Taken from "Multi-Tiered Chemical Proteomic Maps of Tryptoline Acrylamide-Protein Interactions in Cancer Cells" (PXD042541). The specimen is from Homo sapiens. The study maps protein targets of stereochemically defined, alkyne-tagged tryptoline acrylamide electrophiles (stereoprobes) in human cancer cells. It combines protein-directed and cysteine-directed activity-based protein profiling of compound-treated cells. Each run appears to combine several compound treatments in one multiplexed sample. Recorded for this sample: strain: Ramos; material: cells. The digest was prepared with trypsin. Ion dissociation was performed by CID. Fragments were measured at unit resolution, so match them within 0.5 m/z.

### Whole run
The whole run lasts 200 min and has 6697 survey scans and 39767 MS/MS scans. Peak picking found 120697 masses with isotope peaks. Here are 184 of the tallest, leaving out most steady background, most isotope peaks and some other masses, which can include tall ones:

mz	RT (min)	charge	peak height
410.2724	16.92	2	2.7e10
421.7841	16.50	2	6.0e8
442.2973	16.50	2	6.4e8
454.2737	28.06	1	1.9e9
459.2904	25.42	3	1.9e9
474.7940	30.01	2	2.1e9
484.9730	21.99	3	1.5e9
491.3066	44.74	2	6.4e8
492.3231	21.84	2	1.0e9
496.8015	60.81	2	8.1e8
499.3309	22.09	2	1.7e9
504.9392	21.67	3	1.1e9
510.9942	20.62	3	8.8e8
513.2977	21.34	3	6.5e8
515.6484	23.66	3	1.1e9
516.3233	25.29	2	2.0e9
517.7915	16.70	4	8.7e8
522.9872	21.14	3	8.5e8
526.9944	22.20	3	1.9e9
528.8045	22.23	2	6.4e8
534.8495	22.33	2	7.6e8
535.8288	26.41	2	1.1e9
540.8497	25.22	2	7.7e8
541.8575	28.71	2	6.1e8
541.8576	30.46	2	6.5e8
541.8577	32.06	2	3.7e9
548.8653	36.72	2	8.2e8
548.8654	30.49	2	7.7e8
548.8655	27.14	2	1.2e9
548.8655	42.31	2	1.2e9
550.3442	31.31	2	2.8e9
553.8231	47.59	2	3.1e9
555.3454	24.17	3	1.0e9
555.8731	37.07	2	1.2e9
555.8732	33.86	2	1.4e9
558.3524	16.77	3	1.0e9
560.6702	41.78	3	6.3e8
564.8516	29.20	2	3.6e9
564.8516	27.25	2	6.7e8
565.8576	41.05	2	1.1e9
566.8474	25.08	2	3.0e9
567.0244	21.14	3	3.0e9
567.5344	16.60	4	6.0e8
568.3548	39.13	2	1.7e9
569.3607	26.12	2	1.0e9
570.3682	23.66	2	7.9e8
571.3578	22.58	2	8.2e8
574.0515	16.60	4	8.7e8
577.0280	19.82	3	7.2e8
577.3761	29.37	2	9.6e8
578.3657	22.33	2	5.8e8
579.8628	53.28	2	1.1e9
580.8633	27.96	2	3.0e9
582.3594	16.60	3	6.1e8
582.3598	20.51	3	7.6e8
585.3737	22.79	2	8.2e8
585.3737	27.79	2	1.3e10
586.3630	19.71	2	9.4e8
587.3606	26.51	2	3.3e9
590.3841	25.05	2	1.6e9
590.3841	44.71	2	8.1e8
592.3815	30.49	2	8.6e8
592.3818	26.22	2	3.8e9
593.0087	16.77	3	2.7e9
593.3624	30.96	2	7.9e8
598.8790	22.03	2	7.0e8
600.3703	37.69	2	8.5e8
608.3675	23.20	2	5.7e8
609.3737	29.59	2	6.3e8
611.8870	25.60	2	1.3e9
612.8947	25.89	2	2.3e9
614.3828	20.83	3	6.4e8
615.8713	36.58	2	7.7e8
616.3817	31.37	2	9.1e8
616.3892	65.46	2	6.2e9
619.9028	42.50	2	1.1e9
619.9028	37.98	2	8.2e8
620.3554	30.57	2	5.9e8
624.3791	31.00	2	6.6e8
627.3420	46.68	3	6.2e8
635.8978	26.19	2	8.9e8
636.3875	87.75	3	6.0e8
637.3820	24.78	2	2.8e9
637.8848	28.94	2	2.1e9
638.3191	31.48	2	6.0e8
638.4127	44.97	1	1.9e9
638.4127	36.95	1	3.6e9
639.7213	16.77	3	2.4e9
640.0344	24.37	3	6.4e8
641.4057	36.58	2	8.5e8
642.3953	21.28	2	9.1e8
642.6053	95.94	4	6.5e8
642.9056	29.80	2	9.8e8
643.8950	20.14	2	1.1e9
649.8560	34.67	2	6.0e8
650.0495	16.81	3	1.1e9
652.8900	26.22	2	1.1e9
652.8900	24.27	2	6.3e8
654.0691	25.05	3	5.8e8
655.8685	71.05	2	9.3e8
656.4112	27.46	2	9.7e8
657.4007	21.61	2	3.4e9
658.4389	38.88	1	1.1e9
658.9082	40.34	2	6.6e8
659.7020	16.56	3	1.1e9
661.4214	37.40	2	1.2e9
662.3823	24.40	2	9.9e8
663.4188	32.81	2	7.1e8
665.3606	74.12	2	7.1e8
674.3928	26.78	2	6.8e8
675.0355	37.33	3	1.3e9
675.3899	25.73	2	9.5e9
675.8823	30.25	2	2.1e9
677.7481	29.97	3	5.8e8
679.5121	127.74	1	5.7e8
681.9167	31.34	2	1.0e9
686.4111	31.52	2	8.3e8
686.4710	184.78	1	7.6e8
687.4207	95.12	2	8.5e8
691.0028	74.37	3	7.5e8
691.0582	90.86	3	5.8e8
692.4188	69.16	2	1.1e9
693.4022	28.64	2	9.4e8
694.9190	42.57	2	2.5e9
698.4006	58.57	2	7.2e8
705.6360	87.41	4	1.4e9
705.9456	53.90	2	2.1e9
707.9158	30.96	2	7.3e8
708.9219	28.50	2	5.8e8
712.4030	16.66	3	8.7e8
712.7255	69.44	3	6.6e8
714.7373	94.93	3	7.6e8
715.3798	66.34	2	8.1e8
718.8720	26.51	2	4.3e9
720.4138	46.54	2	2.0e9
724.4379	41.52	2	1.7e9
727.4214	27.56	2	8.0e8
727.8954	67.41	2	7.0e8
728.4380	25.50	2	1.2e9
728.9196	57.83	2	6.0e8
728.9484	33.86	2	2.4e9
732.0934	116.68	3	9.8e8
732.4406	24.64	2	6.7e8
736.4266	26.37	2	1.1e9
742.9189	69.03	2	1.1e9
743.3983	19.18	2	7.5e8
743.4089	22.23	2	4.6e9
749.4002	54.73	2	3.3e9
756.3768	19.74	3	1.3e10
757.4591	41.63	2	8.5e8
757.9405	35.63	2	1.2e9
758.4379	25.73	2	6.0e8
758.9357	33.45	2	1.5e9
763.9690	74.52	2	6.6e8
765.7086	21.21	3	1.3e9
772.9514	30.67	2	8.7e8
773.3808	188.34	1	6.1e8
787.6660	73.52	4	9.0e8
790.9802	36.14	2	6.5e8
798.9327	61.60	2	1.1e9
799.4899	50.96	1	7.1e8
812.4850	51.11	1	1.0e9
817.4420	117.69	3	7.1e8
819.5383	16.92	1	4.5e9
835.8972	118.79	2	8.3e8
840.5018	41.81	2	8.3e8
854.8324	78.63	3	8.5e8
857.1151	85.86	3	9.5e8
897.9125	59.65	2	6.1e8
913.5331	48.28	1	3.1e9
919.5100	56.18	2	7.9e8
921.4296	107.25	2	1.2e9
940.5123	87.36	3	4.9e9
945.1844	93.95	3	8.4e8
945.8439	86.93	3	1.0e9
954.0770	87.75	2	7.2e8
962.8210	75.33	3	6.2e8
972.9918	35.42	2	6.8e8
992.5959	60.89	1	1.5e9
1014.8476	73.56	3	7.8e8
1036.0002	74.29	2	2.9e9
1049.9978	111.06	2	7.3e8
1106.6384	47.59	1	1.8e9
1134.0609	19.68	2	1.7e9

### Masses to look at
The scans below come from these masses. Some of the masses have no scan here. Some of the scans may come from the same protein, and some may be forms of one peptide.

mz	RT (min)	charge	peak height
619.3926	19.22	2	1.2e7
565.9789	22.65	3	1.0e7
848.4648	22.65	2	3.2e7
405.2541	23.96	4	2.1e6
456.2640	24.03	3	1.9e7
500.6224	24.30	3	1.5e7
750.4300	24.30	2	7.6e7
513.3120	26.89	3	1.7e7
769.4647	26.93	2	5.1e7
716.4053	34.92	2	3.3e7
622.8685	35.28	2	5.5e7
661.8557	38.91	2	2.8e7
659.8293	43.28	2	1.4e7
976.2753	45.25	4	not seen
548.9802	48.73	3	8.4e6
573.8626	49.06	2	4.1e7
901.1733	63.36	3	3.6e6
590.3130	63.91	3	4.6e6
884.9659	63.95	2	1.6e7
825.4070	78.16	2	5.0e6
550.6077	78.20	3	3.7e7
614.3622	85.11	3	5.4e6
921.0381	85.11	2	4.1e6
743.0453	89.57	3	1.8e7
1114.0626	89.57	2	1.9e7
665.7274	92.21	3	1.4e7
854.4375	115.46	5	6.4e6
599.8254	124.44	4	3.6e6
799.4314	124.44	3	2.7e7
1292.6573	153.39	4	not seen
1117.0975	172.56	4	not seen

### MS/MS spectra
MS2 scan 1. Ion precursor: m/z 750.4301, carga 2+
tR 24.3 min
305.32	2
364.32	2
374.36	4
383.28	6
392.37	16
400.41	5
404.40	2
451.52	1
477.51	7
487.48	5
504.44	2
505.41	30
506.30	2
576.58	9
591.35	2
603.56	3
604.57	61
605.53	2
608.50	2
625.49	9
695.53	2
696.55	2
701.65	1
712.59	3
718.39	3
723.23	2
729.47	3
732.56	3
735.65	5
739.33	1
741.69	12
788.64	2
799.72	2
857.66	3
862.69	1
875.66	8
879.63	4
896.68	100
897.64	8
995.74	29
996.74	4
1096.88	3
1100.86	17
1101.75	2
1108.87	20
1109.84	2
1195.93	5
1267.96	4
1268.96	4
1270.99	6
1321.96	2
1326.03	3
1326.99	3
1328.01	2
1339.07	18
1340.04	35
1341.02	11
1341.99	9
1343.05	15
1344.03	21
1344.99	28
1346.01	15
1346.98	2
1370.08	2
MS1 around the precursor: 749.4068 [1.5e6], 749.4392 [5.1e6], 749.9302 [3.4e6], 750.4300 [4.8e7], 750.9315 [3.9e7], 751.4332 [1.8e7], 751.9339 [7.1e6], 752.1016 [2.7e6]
Hits:
* (+304.21)-SIVPSSPQPQR - 99%
From: Stromal interaction molecule 2 (STIM2, Q9P246)
Ions assigned: 364.32 (a1+) | 383.28 (y3-NH3+) | 392.37 (b1+) | 400.41 (y3+) | 477.51 (a2+) | 487.48 (b2-H2O+) | 505.41 (b2+) | 506.30 (b2+ isotope) | 576.58 (a3+) | 604.57 (b3+) | 605.53 (b3+ isotope) | 608.50 (y5-NH3+) | 625.49 (y5+) | 701.65 (b4+) | 712.59 (y6+) | 741.69 (p-H2O++) | 788.64 (b5+) | 857.66 (b6-H2O+) | 875.66 (b6+) | 879.63 (y8-NH3+) | 896.68 (y8+) | 897.64 (y8+ isotope) | 995.74 (y9+) | 996.74 (y9+ isotope) | 1100.86 (b8+) | 1101.75 (b8+ isotope) | 1108.87 (y10+) | 1109.84 (y10+ isotope) | 1326.03 (b10+) | 1326.99 (b10+ isotope)

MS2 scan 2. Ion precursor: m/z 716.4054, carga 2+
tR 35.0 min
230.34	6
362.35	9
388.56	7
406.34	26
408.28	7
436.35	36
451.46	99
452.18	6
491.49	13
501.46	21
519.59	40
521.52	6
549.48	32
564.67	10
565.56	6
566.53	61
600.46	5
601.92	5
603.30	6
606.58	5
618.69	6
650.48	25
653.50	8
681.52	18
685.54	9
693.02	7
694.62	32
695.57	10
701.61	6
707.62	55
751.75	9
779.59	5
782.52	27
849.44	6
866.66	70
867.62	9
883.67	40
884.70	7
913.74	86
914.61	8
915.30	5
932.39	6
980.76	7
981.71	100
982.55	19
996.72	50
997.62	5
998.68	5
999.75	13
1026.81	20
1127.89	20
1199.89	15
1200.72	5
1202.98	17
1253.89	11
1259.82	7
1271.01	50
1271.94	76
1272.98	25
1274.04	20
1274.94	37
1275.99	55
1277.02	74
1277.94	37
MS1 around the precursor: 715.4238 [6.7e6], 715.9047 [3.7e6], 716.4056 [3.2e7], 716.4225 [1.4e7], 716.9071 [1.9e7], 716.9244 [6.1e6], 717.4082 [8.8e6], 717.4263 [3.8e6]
Hits:
* (+304.21)-MLTTDDK(+304.21) - 99%
From: FAD-dependent oxidoreductase domain-containing protein 1 (FOXRED1, Q96CU9)
Ions assigned: 408.28 (a1+) | 436.35 (b1+) | 451.46 (y1+) | 521.52 (a2+) | 549.48 (b2+) | 566.53 (y2+) | 650.48 (b3+) | 681.52 (y3+) | 707.62 (p-H2O++) | 782.52 (y4+) | 866.66 (b5+) | 867.62 (b5+ isotope) | 883.67 (y5+) | 884.70 (y5+ isotope) | 981.71 (b6+) | 982.55 (b6+ isotope) | 996.72 (y6+) | 997.62 (y6+ isotope)

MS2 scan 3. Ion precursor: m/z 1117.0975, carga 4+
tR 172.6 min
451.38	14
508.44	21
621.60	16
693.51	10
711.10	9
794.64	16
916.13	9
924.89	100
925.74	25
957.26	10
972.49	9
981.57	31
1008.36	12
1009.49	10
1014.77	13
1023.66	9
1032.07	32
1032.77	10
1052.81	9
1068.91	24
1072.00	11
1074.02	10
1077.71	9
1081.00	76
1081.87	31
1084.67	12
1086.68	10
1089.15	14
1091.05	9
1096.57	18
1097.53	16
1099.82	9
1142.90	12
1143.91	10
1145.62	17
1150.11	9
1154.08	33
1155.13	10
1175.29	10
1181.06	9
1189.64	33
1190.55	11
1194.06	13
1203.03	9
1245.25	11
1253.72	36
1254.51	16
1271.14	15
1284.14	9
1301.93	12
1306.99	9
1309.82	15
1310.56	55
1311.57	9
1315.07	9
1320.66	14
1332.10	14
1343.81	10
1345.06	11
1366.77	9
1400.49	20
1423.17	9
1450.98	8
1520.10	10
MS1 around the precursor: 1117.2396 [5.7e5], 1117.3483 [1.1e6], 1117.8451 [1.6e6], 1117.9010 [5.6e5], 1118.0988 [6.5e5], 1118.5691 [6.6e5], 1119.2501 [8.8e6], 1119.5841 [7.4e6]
Hits:
* (+304.21)-M(+15.99)IQTPDADLDVTNIIQADEPTTLTTNALDLNSVLGK(+304.21) - 90%
From: Aminoacyl tRNA synthase complex-interacting multifunctional protein 2 (AIMP2, Q13155)
Ions assigned: 451.38 (y1+) | 508.44 (y2+) | 621.60 (y3+) | 693.51 (b3+) | 794.64 (b4+) | 924.89 (b14++) | 1032.07 (y17++) | 1077.71 (b7+) | 1081.00 (b17++) | 1096.57 (y18++) | 1154.08 (y19++) | 1189.64 (y20++) | 1203.03 (b19++) | 1301.93 (b21++) | 1309.82 (y22++)

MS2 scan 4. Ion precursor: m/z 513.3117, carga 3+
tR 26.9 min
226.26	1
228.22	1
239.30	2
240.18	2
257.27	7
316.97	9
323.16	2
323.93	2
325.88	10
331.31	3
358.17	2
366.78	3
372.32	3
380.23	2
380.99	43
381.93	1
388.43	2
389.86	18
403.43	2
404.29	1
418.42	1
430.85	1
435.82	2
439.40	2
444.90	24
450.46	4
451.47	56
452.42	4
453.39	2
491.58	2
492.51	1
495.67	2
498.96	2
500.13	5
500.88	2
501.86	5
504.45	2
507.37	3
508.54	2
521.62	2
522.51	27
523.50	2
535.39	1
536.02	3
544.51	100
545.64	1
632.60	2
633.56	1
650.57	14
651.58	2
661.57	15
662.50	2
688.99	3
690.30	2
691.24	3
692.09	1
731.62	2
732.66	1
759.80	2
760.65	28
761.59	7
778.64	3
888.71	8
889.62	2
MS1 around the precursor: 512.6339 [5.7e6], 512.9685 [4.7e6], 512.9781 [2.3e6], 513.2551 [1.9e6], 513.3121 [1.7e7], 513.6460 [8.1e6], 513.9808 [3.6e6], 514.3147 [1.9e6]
Hits:
* (+304.21)-INEVQQAK(+304.21) - 99%
From: Synaptonemal complex central element protein 1 (SYCE1, Q8N0S2)
Ions assigned: 325.88 (y3++) | 380.99 (b4++) | 389.86 (y4++) | 444.90 (b5++) | 451.47 (y1+) | 452.42 (y1+ isotope) | 522.51 (y2+) | 523.50 (y2+ isotope) | 544.51 (b7++) | 650.57 (y3+) | 651.58 (y3+ isotope) | 661.57 (b3+) | 662.50 (b3+ isotope) | 760.65 (b4+) | 778.64 (y4+) | 888.71 (b5+) | 889.62 (b5+ isotope)

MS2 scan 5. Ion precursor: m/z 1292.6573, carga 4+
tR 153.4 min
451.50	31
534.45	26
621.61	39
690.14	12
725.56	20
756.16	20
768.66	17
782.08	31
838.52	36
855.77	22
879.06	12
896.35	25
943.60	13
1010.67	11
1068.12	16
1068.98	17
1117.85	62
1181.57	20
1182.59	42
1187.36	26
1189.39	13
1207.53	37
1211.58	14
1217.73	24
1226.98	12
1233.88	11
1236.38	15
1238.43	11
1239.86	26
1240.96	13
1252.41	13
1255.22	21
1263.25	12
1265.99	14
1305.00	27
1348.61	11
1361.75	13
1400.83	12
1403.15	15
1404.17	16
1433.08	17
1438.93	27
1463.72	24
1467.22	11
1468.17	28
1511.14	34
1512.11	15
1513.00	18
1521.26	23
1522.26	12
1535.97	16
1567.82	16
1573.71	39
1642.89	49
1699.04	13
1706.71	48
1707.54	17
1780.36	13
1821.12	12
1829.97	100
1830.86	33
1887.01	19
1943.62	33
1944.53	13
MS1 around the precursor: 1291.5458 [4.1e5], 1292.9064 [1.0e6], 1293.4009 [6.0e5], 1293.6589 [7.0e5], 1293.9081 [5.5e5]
Hits:
* (+304.21)-TASAK(+304.21)PDVALLDTQDVENMSDDDGWQFVNLGDQQSFGIK(+304.21) - 99%
From: Ran-binding protein 6 (RANBP6, O60518)
Ions assigned: 451.50 (y1+) | 534.45 (b5++) | 621.61 (y3+) | 690.14 (b8++) | 725.56 (b9++) | 756.16 (y11++) | 768.66 (y4+) | 782.08 (b10++) | 855.77 (y5+) | 879.06 (y13++) | 896.35 (b12++) | 1010.67 (b14++) | 1068.12 (b15++ or b5+) | 1117.85 (b16++) | 1182.59 (b17++) | 1226.98 (y8+) | 1305.00 (b19++) | 1348.61 (b20++) | 1403.15 (y22++) | 1433.08 (b9-NH3+) | 1463.72 (b22++) | 1468.17 (y23++) | 1511.14 (y11+) | 1512.11 (y11+ isotope) | 1706.71 (b26++) | 1780.36 (b27++)

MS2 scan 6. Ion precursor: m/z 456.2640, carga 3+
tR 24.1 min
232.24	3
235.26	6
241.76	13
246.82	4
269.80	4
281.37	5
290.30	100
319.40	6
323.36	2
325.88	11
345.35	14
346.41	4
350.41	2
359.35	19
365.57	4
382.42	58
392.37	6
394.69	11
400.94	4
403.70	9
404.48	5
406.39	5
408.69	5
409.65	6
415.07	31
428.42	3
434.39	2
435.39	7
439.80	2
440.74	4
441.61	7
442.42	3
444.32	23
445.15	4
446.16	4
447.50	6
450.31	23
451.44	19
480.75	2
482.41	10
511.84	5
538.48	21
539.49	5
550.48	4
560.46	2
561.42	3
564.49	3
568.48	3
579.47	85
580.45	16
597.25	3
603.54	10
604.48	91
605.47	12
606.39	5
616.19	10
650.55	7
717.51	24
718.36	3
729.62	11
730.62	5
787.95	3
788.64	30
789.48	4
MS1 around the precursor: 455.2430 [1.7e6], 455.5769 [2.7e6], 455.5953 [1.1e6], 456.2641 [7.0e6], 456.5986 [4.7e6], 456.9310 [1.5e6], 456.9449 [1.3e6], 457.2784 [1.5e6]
Hits:
* (+304.21)-SPDLAPHLGR - 99%
From: Protein Daple (CCDC88C, Q9P219)
Ions assigned: 232.24 (y2+) | 241.76 (y4++) | 290.30 (y5++) | 325.88 (y6++) | 345.35 (y3+) | 359.35 (b4++) | 382.42 (y7++) | 392.37 (b1+) | 394.69 (b5++) | 482.41 (y4+) | 568.48 (b8++) | 579.47 (y5+) | 580.45 (y5+ isotope) | 604.48 (b3+) | 605.47 (b3+ isotope) | 650.55 (y6+) | 717.51 (b4+) | 718.36 (b4+ isotope) | 788.64 (b5+) | 789.48 (b5+ isotope)

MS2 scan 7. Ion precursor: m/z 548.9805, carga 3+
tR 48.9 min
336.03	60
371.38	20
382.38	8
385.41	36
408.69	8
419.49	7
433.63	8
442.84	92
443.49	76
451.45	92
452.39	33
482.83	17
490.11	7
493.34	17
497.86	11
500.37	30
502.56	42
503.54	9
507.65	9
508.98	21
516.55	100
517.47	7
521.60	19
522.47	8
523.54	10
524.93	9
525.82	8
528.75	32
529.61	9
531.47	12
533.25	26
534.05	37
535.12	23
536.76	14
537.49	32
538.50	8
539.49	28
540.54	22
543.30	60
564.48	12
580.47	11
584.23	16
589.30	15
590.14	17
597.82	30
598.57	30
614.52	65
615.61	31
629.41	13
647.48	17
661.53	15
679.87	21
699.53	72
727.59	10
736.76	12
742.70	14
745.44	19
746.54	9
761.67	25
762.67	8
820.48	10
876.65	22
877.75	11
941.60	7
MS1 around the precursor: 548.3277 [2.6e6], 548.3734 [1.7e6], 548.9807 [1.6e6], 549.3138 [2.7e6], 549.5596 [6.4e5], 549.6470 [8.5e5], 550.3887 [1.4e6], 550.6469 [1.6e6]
Hits:
* (+304.21)-LHDVDFYK(+304.21) - 99%
From: Protein Daple (CCDC88C, Q9P219)
Ions assigned: 336.03 (b3++) | 385.41 (b4++) | 442.84 (b5++) | 451.45 (y1+) | 452.39 (y1+ isotope) | 516.55 (b6++) | 543.30 (p-H2O+++) | 614.52 (y2+) | 615.61 (y2+ isotope) | 761.67 (y3+) | 762.67 (y3+ isotope) | 876.65 (y4+) | 877.75 (y4+ isotope)

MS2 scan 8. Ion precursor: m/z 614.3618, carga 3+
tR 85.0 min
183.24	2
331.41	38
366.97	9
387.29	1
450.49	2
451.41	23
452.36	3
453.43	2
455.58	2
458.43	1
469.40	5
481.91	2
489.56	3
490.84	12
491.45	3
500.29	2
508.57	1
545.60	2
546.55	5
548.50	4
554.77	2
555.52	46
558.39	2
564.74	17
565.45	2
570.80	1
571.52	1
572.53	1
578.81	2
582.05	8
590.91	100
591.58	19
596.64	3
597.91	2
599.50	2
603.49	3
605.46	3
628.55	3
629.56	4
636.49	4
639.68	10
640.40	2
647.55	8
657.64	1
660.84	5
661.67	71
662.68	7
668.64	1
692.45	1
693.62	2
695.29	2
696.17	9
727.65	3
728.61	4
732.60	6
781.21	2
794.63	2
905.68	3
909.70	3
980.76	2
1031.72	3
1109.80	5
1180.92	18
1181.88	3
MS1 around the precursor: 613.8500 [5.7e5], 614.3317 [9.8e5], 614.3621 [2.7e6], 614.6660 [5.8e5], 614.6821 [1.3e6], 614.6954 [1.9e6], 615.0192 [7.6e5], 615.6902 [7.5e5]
Hits:
* (+304.21)-ALFGTDAEAPIK(+304.21) - 99%
From: E3 ubiquitin-protein ligase RNF144B (RNF144B, Q7Z419)
Ions assigned: 331.41 (y3++) | 366.97 (y4++) | 451.41 (y1+) | 452.36 (y1+ isotope) | 481.91 (b7-H2O++) | 489.56 (b2+) | 490.84 (b7++) | 555.52 (b8++) | 564.74 (y2+) | 582.05 (b9-H2O++) | 590.91 (b9++) | 603.49 (y9++) | 636.49 (b3+) | 639.68 (b10++) | 661.67 (y3+) | 662.68 (y3+ isotope) | 696.17 (b11++) | 732.60 (y4+) | 794.63 (b5+) | 909.70 (b6+) | 980.76 (b7+) | 1109.80 (b8+) | 1180.92 (b9+) | 1181.88 (b9+ isotope)

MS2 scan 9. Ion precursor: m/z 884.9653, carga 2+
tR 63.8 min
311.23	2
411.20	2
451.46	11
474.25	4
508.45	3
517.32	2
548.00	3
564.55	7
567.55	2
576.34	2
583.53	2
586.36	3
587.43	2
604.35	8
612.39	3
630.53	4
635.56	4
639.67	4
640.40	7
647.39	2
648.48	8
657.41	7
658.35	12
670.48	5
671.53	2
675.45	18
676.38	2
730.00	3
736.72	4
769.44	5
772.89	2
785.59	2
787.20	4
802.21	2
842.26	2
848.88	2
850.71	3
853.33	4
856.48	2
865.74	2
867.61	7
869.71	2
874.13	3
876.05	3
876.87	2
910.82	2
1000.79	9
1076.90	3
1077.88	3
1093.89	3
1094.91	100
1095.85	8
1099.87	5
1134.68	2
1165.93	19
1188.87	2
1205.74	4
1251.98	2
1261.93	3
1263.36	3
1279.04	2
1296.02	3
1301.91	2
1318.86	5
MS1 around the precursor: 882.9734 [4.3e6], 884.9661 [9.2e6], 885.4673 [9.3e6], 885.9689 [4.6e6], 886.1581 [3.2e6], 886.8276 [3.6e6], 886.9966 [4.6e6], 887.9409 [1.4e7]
Hits:
* SC(+57.02)ENLAPFNTALK(+304.21) - 99%
From: Aminoacyl tRNA synthase complex-interacting multifunctional protein 2 (AIMP2, Q13155)
Ions assigned: 451.46 (y1+) | 474.25 (b4-NH3+) | 548.00 (y7++) | 564.55 (y2+) | 583.53 (y8++) | 586.36 (b5-H2O+) | 604.35 (b5+) | 635.56 (y3+) | 657.41 (b6-H2O+) | 658.35 (b6-NH3+) | 675.45 (b6+) | 676.38 (b6+ isotope) | 736.72 (y4+) | 850.71 (y5+) | 1076.90 (y7-H2O+) | 1094.91 (y7+) | 1095.85 (y7+ isotope) | 1134.68 (b10+) | 1165.93 (y8+) | 1205.74 (b11+) | 1261.93 (y9-NH3+) | 1279.04 (y9+) | 1318.86 (b12+)

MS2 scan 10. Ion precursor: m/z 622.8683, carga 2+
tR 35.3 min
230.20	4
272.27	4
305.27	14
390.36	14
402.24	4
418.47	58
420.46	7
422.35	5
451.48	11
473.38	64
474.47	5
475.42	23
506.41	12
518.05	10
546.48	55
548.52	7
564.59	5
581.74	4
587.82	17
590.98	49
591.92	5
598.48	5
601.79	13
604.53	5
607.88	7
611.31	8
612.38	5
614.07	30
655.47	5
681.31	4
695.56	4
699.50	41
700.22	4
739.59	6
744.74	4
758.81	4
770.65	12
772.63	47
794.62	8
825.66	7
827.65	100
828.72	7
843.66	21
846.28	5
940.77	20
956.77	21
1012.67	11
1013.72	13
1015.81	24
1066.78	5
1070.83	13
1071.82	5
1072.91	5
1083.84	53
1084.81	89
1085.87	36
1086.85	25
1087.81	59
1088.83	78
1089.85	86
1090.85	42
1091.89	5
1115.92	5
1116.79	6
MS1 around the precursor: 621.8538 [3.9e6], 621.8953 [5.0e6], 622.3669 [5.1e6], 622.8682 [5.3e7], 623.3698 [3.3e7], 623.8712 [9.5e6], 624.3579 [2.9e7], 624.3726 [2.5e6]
Hits:
* (+304.21)-LGAPEALGGR - 99%
From: Protein Daple (CCDC88C, Q9P219)
Ions assigned: 272.27 (y3-NH3+) | 390.36 (a1+) | 402.24 (y4+) | 418.47 (b1+) | 473.38 (y5+) | 474.47 (y5+ isotope) | 475.42 (b2+) | 546.48 (b3+) | 614.07 (p-H2O++) | 699.50 (y7+) | 770.65 (y8+) | 772.63 (b5+) | 825.66 (b6-H2O+) | 827.65 (y9+) | 828.72 (y9+ isotope) | 843.66 (b6+) | 956.77 (b7+) | 1013.72 (b8+) | 1070.83 (b9+) | 1071.82 (b9+ isotope)

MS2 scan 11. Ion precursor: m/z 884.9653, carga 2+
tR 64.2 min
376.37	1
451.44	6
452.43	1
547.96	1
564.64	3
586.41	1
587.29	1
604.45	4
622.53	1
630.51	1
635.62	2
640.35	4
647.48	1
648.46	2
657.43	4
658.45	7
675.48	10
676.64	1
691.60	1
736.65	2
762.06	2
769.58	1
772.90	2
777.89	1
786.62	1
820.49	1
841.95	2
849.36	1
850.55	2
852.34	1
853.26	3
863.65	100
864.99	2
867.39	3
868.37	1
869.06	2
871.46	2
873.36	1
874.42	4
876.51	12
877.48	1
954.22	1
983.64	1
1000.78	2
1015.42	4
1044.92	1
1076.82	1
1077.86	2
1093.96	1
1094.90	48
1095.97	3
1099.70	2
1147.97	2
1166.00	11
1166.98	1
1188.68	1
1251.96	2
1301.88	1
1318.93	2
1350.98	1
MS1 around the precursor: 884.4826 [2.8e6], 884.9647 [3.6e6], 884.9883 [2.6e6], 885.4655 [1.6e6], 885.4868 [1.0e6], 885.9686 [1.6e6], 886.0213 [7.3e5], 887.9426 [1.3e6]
The same precursor as scan 9 and at about the same time. Recurring here: scan 9's b6+, b12+, y1+, y2+, y4+, y5+, y7+ and y8+.
Hits:
* SC(+57.02)ENLAPFNTALK(+304.21) - 99%
From: Aminoacyl tRNA synthase complex-interacting multifunctional protein 2 (AIMP2, Q13155)
Ions assigned: 451.44 (y1+) | 452.43 (y1+ isotope) | 564.64 (y2+) | 604.45 (b5+) | 640.35 (y9++) | 657.43 (b6-H2O+) | 658.45 (b6-NH3+) | 675.48 (b6+) | 676.64 (b6+ isotope) | 736.65 (y4+) | 850.55 (y5+) | 1015.42 (b9-H2O+) | 1094.90 (y7+) | 1095.97 (y7+ isotope) | 1166.00 (y8+) | 1166.98 (y8+ isotope) | 1318.93 (b12+)

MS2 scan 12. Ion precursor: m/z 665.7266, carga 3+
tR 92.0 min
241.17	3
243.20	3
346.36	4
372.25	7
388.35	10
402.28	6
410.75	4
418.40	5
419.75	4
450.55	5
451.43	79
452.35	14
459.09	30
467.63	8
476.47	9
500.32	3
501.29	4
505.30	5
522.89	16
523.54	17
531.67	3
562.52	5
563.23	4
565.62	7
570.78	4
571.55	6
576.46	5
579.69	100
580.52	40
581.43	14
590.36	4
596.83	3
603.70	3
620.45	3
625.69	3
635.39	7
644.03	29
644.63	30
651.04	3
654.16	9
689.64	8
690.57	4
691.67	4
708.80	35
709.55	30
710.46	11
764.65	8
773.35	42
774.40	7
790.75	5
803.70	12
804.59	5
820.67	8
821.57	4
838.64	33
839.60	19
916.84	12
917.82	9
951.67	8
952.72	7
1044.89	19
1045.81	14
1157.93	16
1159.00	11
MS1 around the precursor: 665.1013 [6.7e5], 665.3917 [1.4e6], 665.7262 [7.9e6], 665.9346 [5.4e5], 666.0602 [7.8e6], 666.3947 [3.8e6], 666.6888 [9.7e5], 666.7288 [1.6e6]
Hits:
* (+304.21)-ISALNLQIEEEK(+304.21) - 99%
From: Synaptonemal complex central element protein 1 (SYCE1, Q8N0S2)
Ions assigned: 418.40 (b1+) | 451.43 (y1+) | 452.35 (y1+ isotope) | 459.09 (b6++) | 476.47 (y5++) | 522.89 (b7++) | 562.52 (y2-H2O+) | 576.46 (b3+) | 579.69 (b8++) | 580.52 (y2+) | 581.43 (y2+ isotope) | 644.03 (b9++) | 654.16 (y8++) | 689.64 (b4+) | 690.57 (b4+ isotope) | 708.80 (b10++) | 709.55 (y3+) | 710.46 (y3+ isotope) | 773.35 (b11++) | 803.70 (b5+) | 804.59 (b5+ isotope) | 820.67 (y4-H2O+) | 838.64 (y4+) | 839.60 (y4+ isotope) | 916.84 (b6+) | 917.82 (b6+ isotope) | 951.67 (y5+) | 1044.89 (b7+) | 1045.81 (b7+ isotope) | 1157.93 (b8+) | 1159.00 (b8+ isotope)

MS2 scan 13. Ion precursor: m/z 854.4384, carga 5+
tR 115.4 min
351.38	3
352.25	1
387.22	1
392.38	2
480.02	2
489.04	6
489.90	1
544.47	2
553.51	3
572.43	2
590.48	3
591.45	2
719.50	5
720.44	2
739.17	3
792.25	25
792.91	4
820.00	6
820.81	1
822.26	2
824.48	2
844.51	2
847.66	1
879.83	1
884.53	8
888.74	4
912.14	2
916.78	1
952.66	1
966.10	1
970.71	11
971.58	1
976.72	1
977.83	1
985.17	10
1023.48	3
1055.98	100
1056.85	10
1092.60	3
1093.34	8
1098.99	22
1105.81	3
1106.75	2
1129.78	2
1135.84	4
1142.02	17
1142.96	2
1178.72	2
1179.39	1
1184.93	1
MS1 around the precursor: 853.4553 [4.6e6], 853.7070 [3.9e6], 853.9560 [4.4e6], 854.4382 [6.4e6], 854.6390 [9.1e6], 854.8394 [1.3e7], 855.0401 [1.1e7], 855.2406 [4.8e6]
Hits:
* (+304.21)-SPTEQEEPDPANLEVDHDFFQDK(+304.21)VWPHLALR - 90%
From: FAD-dependent oxidoreductase domain-containing protein 1 (FOXRED1, Q96CU9)
Ions assigned: 392.38 (b1+) | 590.48 (b3+) | 719.50 (b4+) | 720.44 (b4+ isotope)

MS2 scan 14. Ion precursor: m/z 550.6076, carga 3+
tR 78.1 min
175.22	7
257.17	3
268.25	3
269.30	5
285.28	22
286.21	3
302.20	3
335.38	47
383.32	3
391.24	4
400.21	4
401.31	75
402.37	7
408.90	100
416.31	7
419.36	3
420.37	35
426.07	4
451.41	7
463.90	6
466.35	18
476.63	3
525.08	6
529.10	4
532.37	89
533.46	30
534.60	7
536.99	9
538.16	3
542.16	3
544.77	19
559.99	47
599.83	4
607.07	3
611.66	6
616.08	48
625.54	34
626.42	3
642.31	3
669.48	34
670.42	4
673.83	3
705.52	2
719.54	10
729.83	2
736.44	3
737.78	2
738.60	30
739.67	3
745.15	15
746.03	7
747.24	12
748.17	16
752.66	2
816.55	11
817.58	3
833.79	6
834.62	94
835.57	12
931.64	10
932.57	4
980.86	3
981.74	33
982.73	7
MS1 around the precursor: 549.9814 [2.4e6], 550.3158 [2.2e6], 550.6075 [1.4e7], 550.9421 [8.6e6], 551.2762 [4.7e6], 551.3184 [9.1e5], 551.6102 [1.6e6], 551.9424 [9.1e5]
Hits:
* (+304.21)-DLWDFHMPER - 99%
From: Synaptonemal complex central element protein 1 (SYCE1, Q8N0S2)
Ions assigned: 175.22 (y1+) | 335.38 (y5++) | 383.32 (y3-H2O+) | 401.31 (y3+) | 402.37 (y3+ isotope) | 408.90 (y6++) | 420.37 (b1+) | 466.35 (y7++) | 532.37 (y4+) | 544.77 (p-H2O+++) | 559.99 (b6++) | 616.08 (y9++) | 625.54 (b7++) | 669.48 (y5+) | 670.42 (y5+ isotope) | 719.54 (b3+) | 738.60 (b9++) | 816.55 (y6+) | 817.58 (y6+ isotope) | 834.62 (b4+) | 835.57 (b4+ isotope) | 931.64 (y7+) | 932.57 (y7+ isotope) | 981.74 (b5+) | 982.73 (b5+ isotope)

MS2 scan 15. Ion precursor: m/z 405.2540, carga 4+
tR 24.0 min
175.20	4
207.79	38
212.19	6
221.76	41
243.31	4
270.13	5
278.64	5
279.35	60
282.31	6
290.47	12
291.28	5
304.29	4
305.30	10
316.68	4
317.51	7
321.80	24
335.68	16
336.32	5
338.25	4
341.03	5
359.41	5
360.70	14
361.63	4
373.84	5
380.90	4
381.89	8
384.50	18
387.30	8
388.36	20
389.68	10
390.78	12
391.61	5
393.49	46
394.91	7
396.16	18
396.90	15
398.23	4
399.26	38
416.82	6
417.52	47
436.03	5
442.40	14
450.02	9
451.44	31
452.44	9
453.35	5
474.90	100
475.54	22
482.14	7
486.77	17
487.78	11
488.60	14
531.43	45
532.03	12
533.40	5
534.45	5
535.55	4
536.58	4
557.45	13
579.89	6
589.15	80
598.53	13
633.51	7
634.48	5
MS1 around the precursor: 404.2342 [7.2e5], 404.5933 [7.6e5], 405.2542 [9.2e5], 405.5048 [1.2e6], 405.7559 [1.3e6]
Hits:
* (+304.21)-HDLDIIK(+304.21)R - 98%
From: Ran-binding protein 6 (RANBP6, O60518)
Ions assigned: 175.20 (y1+) | 221.76 (b1++) | 279.35 (b2++) | 335.68 (b3++) | 393.49 (b4++) | 417.52 (y4++) | 442.40 (b1+) | 450.02 (b5++) | 474.90 (y5++) | 531.43 (y6++) | 557.45 (b2+) | 589.15 (y7++)

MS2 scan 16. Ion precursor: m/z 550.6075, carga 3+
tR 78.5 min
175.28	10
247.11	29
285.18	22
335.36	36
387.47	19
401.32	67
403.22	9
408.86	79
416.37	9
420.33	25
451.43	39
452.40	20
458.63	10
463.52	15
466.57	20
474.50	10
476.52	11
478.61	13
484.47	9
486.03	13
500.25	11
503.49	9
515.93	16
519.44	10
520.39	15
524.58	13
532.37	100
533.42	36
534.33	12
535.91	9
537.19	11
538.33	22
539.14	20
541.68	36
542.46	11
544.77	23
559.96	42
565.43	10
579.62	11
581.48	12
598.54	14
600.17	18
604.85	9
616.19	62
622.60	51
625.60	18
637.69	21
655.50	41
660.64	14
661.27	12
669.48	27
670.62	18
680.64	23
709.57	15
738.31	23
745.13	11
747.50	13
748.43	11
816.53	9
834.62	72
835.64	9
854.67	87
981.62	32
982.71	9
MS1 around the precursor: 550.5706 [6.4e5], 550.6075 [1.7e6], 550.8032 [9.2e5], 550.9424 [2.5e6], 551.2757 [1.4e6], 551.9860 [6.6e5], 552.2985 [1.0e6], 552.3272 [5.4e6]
Same precursor as scan 14 and at about the same time. Recurring here: that scan's y1+, y3+, y4+, y5+, y5++, y6++, y7++ and y9++.
Hits:
* (+304.21)-DLWDFHMPER - 99%
From: Synaptonemal complex central element protein 1 (SYCE1, Q8N0S2)
Ions assigned: 175.28 (y1+) | 335.36 (y5++) | 401.32 (y3+) | 408.86 (y6++) | 420.33 (b1+) | 466.57 (y7++) | 532.37 (y4+) | 544.77 (p-H2O+++) | 616.19 (y9++) | 625.60 (b7++) | 669.48 (y5+) | 816.53 (y6+ or b4-H2O+) | 834.62 (b4+) | 835.64 (b4+ isotope) | 981.62 (b5+) | 982.71 (b5+ isotope)

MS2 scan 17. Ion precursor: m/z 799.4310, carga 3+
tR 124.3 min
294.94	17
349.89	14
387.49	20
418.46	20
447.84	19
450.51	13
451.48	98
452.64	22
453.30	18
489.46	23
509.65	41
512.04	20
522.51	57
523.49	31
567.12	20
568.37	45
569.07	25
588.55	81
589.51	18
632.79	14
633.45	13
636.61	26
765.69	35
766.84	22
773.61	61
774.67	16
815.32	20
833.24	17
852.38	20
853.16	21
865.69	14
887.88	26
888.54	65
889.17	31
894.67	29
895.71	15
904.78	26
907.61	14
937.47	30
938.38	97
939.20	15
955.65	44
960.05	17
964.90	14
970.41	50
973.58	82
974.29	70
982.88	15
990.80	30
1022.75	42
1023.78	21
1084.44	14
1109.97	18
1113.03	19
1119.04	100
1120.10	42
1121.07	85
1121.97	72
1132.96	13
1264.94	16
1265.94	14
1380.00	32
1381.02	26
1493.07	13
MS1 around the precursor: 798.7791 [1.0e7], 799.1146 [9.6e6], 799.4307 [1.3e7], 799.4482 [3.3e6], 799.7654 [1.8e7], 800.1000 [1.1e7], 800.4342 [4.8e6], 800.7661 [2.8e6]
Hits:
* (+304.21)-LAFEEQLEDLMGQHK(+304.21) - 99%
From: Synaptonemal complex central element protein 1 (SYCE1, Q8N0S2)
Ions assigned: 294.94 (y2++) | 387.49 (y4++) | 418.46 (b1+) | 451.48 (y1+) | 452.64 (y1+ isotope) | 489.46 (b2+) | 509.65 (y6++) | 567.12 (y7++) | 568.37 (b7++) | 588.55 (y2+) | 589.51 (y2+ isotope) | 636.61 (b3+) | 765.69 (b4+) | 766.84 (b4+ isotope) | 773.61 (y4+) | 774.67 (y4+ isotope) | 894.67 (b5+) | 895.71 (b5+ isotope) | 904.78 (y5+) | 964.90 (b14-H2O++) | 973.58 (b14++) | 1022.75 (b6+) | 1023.78 (b6+ isotope) | 1264.94 (b8+) | 1265.94 (b8+ isotope) | 1380.00 (b9+) | 1381.02 (b9+ isotope) | 1493.07 (b10+)

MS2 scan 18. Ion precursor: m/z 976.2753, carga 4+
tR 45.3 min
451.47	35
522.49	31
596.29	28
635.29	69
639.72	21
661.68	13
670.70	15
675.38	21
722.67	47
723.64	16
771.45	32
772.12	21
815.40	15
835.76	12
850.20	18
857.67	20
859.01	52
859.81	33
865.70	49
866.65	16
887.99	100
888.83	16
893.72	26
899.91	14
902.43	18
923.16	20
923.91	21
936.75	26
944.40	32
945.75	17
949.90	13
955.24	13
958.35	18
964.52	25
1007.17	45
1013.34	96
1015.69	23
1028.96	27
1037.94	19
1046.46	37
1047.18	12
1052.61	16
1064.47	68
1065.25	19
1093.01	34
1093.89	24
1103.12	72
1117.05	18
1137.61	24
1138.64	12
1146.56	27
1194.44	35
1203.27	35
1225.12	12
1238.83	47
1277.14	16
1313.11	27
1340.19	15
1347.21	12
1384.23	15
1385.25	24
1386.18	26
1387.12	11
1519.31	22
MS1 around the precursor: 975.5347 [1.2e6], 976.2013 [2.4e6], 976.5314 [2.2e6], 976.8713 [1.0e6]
Hits:
* (+304.21)-HGMQVPAQ(+0.98)AQSTQEEEAGPGDVASPK(+304.21)PLK(+304.21) with an M+1 precursor - 35%
* (+304.21)-HGMQVPAQAQ(+0.98)STQEEEAGPGDVASPK(+304.21)PLK(+304.21) with an M+1 precursor - 30%
* (+304.21)-HGMQ(+0.98)VPAQAQSTQEEEAGPGDVASPK(+304.21)PLK(+304.21) with an M+1 precursor - 15%
* (+304.21)-HGMQVPAQAQSTQ(+0.98)EEEAGPGDVASPK(+304.21)PLK(+304.21) with an M+1 precursor - 5%
From: Synaptonemal complex central element protein 1 (SYCE1, Q8N0S2)
Ions assigned for the leading candidate: 451.47 (y1+) | 639.72 (y6++) | 661.68 (y3+) | 771.45 (b12++) | 835.76 (b13++) | 859.01 (y11++) | 899.91 (b14++) | 923.16 (y13++) | 964.52 (b15++) | 1015.69 (y24+++) | 1028.96 (b16++) | 1064.47 (b17++) | 1093.01 (b18++) | 1117.05 (y16++) | 1137.61 (b8-NH3+) | 1138.64 (b8-NH3+ isotope) | 1277.14 (b22++) | 1313.11 (b23++) | 1347.21 (b24-H2O++)

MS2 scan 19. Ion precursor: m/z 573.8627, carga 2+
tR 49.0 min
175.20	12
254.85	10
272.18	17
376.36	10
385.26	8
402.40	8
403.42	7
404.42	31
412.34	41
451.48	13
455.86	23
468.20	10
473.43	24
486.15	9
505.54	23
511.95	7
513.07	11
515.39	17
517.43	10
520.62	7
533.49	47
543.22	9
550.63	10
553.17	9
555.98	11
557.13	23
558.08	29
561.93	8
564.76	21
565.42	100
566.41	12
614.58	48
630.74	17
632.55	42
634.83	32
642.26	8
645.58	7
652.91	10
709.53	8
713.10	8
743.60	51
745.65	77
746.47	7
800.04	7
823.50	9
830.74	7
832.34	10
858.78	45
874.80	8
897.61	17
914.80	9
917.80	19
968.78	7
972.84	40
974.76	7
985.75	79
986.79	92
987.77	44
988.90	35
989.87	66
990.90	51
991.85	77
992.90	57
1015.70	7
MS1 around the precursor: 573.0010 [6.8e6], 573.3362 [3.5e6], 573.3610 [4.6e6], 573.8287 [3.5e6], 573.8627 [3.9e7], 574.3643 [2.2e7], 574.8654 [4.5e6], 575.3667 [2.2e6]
Hits:
* (+304.21)-VEVLINR - 99%
From: Synaptonemal complex central element protein 1 (SYCE1, Q8N0S2)
Ions assigned: 175.20 (y1+) | 376.36 (a1+) | 402.40 (y3+) | 404.42 (b1+) | 505.54 (a2+) | 515.39 (y4+ or b2-H2O+) | 533.49 (b2+) | 614.58 (y5+) | 632.55 (b3+) | 743.60 (y6+) | 745.65 (b4+) | 746.47 (b4+ isotope) | 830.74 (a5+) | 858.78 (b5+) | 972.84 (b6+)

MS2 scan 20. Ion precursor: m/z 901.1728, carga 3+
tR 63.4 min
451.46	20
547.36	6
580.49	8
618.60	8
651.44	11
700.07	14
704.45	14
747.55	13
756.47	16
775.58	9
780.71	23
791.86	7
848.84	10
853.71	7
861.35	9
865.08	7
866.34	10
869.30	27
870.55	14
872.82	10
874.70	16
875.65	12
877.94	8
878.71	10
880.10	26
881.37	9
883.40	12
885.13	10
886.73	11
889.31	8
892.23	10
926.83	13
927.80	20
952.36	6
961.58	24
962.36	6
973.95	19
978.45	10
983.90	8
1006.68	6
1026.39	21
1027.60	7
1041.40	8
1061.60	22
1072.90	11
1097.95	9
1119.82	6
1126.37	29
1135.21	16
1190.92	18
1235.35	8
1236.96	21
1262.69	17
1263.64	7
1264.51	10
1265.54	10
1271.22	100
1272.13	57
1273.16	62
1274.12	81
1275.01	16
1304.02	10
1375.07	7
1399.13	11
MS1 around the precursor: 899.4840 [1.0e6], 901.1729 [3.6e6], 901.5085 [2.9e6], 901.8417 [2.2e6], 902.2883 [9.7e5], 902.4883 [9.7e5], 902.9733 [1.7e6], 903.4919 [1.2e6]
Hits:
* (+304.21)-QNAEMQLAIAK(+304.21)DEAEK(+304.21) - 99%
From: Stromal interaction molecule 2 (STIM2, Q9P246)
Ions assigned: 451.46 (y1+) | 547.36 (b2+) | 580.49 (y2+) | 618.60 (b3+) | 651.44 (y3+) | 700.07 (y7++) | 747.55 (b4+) | 756.47 (y8++) | 780.71 (y4+) | 848.84 (y10++) | 878.71 (b5+ or y5-NH3+) | 961.58 (b12++) | 978.45 (y12++) | 1006.68 (b6+) | 1026.39 (b13++) | 1061.60 (b14++) | 1119.82 (b7+) | 1126.37 (b15++ or y15-H2O++) | 1135.21 (y15++) | 1190.92 (b8+) | 1304.02 (b9+) | 1375.07 (b10+) | 1399.13 (y7+)

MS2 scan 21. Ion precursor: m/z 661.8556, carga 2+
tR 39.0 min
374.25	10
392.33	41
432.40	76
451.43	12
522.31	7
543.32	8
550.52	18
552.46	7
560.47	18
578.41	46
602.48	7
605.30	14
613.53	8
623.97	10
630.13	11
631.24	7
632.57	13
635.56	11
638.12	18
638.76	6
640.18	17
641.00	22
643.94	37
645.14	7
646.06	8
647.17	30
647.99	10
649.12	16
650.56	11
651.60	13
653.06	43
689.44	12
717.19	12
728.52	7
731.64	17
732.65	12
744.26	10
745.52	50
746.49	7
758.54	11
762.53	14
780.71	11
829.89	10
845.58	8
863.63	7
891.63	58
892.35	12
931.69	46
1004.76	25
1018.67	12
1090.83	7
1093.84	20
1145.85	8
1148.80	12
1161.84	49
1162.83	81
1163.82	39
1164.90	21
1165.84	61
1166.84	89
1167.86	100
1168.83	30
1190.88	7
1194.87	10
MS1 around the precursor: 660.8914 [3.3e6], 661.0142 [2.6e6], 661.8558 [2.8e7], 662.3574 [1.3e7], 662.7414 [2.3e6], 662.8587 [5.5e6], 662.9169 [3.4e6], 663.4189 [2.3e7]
Hits:
* (+304.21)-SWPSELGSR - 99%
From: Protein Daple (CCDC88C, Q9P219)
Ions assigned: 392.33 (b1+) | 432.40 (y4+) | 550.52 (a2+) | 560.47 (b2-H2O+) | 578.41 (b2+) | 653.06 (p-H2O++) | 728.52 (y7-NH3+) | 745.52 (y7+) | 746.49 (y7+ isotope) | 762.53 (b4+) | 863.63 (a5+) | 891.63 (b5+) | 931.69 (y8+) | 1004.76 (b6+) | 1148.80 (b8+)

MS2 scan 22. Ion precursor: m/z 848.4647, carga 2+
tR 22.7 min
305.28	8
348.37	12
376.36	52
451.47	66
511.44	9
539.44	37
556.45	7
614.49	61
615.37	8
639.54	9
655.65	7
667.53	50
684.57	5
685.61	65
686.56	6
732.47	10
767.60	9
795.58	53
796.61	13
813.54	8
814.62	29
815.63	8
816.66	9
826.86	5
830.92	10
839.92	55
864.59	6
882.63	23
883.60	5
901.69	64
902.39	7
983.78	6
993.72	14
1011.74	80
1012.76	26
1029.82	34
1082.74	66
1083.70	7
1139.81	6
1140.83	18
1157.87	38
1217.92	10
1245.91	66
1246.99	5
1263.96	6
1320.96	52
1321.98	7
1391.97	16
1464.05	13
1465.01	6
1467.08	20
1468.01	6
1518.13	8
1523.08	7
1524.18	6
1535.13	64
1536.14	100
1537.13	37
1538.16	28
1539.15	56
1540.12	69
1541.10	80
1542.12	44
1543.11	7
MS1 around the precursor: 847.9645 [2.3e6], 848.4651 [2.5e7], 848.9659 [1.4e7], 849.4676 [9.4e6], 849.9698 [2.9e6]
Hits:
* (+304.21)-AYQQSEAYK(+304.21) - 99%
From: SWI/SNF-related matrix-associated actin-dependent regulator of chromatin subfamily E member 1-related (HMG20B, Q9P0W2)
Ions assigned: 348.37 (a1+) | 376.36 (b1+) | 451.47 (y1+) | 511.44 (a2+) | 539.44 (b2+) | 614.49 (y2+) | 615.37 (y2+ isotope) | 639.54 (a3+) | 667.53 (b3+) | 685.61 (y3+) | 686.56 (y3+ isotope) | 767.60 (a4+) | 795.58 (b4+) | 796.61 (b4+ isotope) | 814.62 (y4+) | 815.63 (y4+ isotope) | 839.92 (p-H2O++) | 864.59 (b5-H2O+) | 882.63 (b5+) | 901.69 (y5+) | 983.78 (a6+) | 993.72 (b6-H2O+) | 1011.74 (b6+) | 1012.76 (b6+ isotope) | 1029.82 (y6+) | 1082.74 (b7+) | 1083.70 (b7+ isotope) | 1139.81 (y7-H2O+) | 1140.83 (y7-NH3+) | 1157.87 (y7+) | 1245.91 (b8+) | 1246.99 (b8+ isotope) | 1320.96 (y8+) | 1321.98 (y8+ isotope)

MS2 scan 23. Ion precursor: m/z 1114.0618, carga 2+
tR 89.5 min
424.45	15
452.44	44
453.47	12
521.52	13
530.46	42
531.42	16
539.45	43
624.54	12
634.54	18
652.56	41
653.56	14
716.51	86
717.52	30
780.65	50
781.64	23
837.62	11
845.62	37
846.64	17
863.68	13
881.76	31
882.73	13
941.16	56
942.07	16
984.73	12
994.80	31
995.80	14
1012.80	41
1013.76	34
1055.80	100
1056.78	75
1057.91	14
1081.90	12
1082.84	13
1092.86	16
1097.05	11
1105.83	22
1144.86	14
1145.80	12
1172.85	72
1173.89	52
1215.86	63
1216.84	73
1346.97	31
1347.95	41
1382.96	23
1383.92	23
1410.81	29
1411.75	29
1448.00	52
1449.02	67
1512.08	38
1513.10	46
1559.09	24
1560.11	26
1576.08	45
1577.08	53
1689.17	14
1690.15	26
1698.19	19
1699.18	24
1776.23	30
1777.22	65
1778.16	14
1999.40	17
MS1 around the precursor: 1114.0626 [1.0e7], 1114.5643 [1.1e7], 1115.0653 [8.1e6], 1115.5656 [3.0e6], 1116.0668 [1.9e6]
Hits:
* (+304.21)-FSIQTMC(+57.02)PIEGEGNIAR - 99%
From: Aminoacyl tRNA synthase complex-interacting multifunctional protein 2 (AIMP2, Q13155)
Ions assigned: 424.45 (a1+) | 452.44 (b1+) | 453.47 (b1+ isotope) | 521.52 (b2-H2O+) | 530.46 (y5+) | 531.42 (y5+ isotope) | 539.45 (b2+) | 624.54 (a3+) | 634.54 (b3-H2O+) | 652.56 (b3+) | 653.56 (b3+ isotope) | 716.51 (y7+) | 717.52 (y7+ isotope) | 780.65 (b4+) | 781.64 (b4+ isotope) | 845.62 (y8+) | 846.64 (y8+ isotope) | 863.68 (b5-H2O+) | 881.76 (b5+) | 882.73 (b5+ isotope) | 984.73 (a6+) | 994.80 (b6-H2O+) | 1012.80 (b6+) | 1055.80 (y10+) | 1056.78 (y10+ isotope) | 1144.86 (a7+) | 1172.85 (b7+) | 1173.89 (b7+ isotope) | 1215.86 (y11+) | 1346.97 (y12+) | 1382.96 (b9+) | 1383.92 (b9+ isotope) | 1448.00 (y13+) | 1512.08 (b10+) | 1576.08 (y14+) | 1577.08 (y14+ isotope) | 1689.17 (y15+) | 1698.19 (b12+) | 1699.18 (b12+ isotope) | 1776.23 (y16+)

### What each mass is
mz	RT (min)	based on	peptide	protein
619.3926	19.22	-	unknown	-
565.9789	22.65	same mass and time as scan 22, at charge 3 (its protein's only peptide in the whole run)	(+304.21)-AYQQSEAYK(+304.21)	HMG20B (rests on one peptide)
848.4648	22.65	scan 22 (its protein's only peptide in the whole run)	(+304.21)-AYQQSEAYK(+304.21)	HMG20B (rests on one peptide)
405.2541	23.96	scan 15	(+304.21)-HDLDIIK(+304.21)R	RANBP6
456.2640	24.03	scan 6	(+304.21)-SPDLAPHLGR	CCDC88C
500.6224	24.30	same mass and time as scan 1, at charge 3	(+304.21)-SIVPSSPQPQR	STIM2
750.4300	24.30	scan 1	(+304.21)-SIVPSSPQPQR	STIM2
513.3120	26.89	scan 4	(+304.21)-INEVQQAK(+304.21)	SYCE1
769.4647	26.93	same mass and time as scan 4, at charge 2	(+304.21)-INEVQQAK(+304.21)	SYCE1
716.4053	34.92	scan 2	(+304.21)-MLTTDDK(+304.21)	FOXRED1
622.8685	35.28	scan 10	(+304.21)-LGAPEALGGR	CCDC88C
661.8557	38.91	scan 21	(+304.21)-SWPSELGSR	CCDC88C
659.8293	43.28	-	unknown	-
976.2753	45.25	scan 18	(+304.21)-HGMQVPAQ(+0.98)AQSTQEEEAGPGDVASPK(+304.21)PLK(+304.21) with an M+1 precursor (uncertain)	SYCE1
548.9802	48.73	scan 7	(+304.21)-LHDVDFYK(+304.21)	CCDC88C
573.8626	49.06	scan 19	(+304.21)-VEVLINR	SYCE1
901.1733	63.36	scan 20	(+304.21)-QNAEMQLAIAK(+304.21)DEAEK(+304.21)	STIM2
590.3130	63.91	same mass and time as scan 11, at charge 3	SC(+57.02)ENLAPFNTALK(+304.21)	AIMP2
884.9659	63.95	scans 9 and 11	SC(+57.02)ENLAPFNTALK(+304.21)	AIMP2
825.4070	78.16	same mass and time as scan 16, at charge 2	(+304.21)-DLWDFHMPER	SYCE1
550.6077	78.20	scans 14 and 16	(+304.21)-DLWDFHMPER	SYCE1
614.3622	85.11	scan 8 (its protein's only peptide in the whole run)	(+304.21)-ALFGTDAEAPIK(+304.21)	RNF144B (rests on one peptide)
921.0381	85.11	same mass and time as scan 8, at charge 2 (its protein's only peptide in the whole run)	(+304.21)-ALFGTDAEAPIK(+304.21)	RNF144B (rests on one peptide)
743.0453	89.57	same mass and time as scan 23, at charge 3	(+304.21)-FSIQTMC(+57.02)PIEGEGNIAR	AIMP2
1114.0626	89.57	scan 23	(+304.21)-FSIQTMC(+57.02)PIEGEGNIAR	AIMP2
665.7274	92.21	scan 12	(+304.21)-ISALNLQIEEEK(+304.21)	SYCE1
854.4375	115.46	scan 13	(+304.21)-SPTEQEEPDPANLEVDHDFFQDK(+304.21)VWPHLALR	FOXRED1
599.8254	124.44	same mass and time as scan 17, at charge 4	(+304.21)-LAFEEQLEDLMGQHK(+304.21)	SYCE1
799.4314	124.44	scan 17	(+304.21)-LAFEEQLEDLMGQHK(+304.21)	SYCE1
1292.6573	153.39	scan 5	(+304.21)-TASAK(+304.21)PDVALLDTQDVENMSDDDGWQFVNLGDQQSFGIK(+304.21)	RANBP6
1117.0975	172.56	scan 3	(+304.21)-M(+15.99)IQTPDADLDVTNIIQADEPTTLTTNALDLNSVLGK(+304.21)	AIMP2

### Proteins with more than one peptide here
- Scans 1 and 20: 2 peptides of Stromal interaction molecule 2 (STIM2, Q9P246). These scans cover residues 371-386 and 518-528 of its 746 residues.
- Scans 2 and 13: 2 peptides of FAD-dependent oxidoreductase domain-containing protein 1 (FOXRED1, Q96CU9). These scans cover residues 253-259 and 364-394 of its 486 residues.
- Scans 3, 9, 11 and 23: 3 peptides of Aminoacyl tRNA synthase complex-interacting multifunctional protein 2 (AIMP2, Q13155). These scans cover residues 79-114, 199-215 and 305-317 of its 320 residues.
- Scans 4, 12, 14, 16, 17, 18 and 19: 6 peptides of Synaptonemal complex central element protein 1 (SYCE1, Q8N0S2). These scans cover residues 53-67, 137-148, 156-180 and 285-313 of its 351 residues.
- Scans 5 and 15: 2 peptides of Ran-binding protein 6 (RANBP6, O60518). These scans cover residues 176-183 and 641-679 of its 1105 residues.
- Scans 6, 7, 10 and 21: 4 peptides of Protein Daple (CCDC88C, Q9P219). These scans cover residues 339-346, 1510-1518, 1829-1838 and 1985-1994 of its 2028 residues.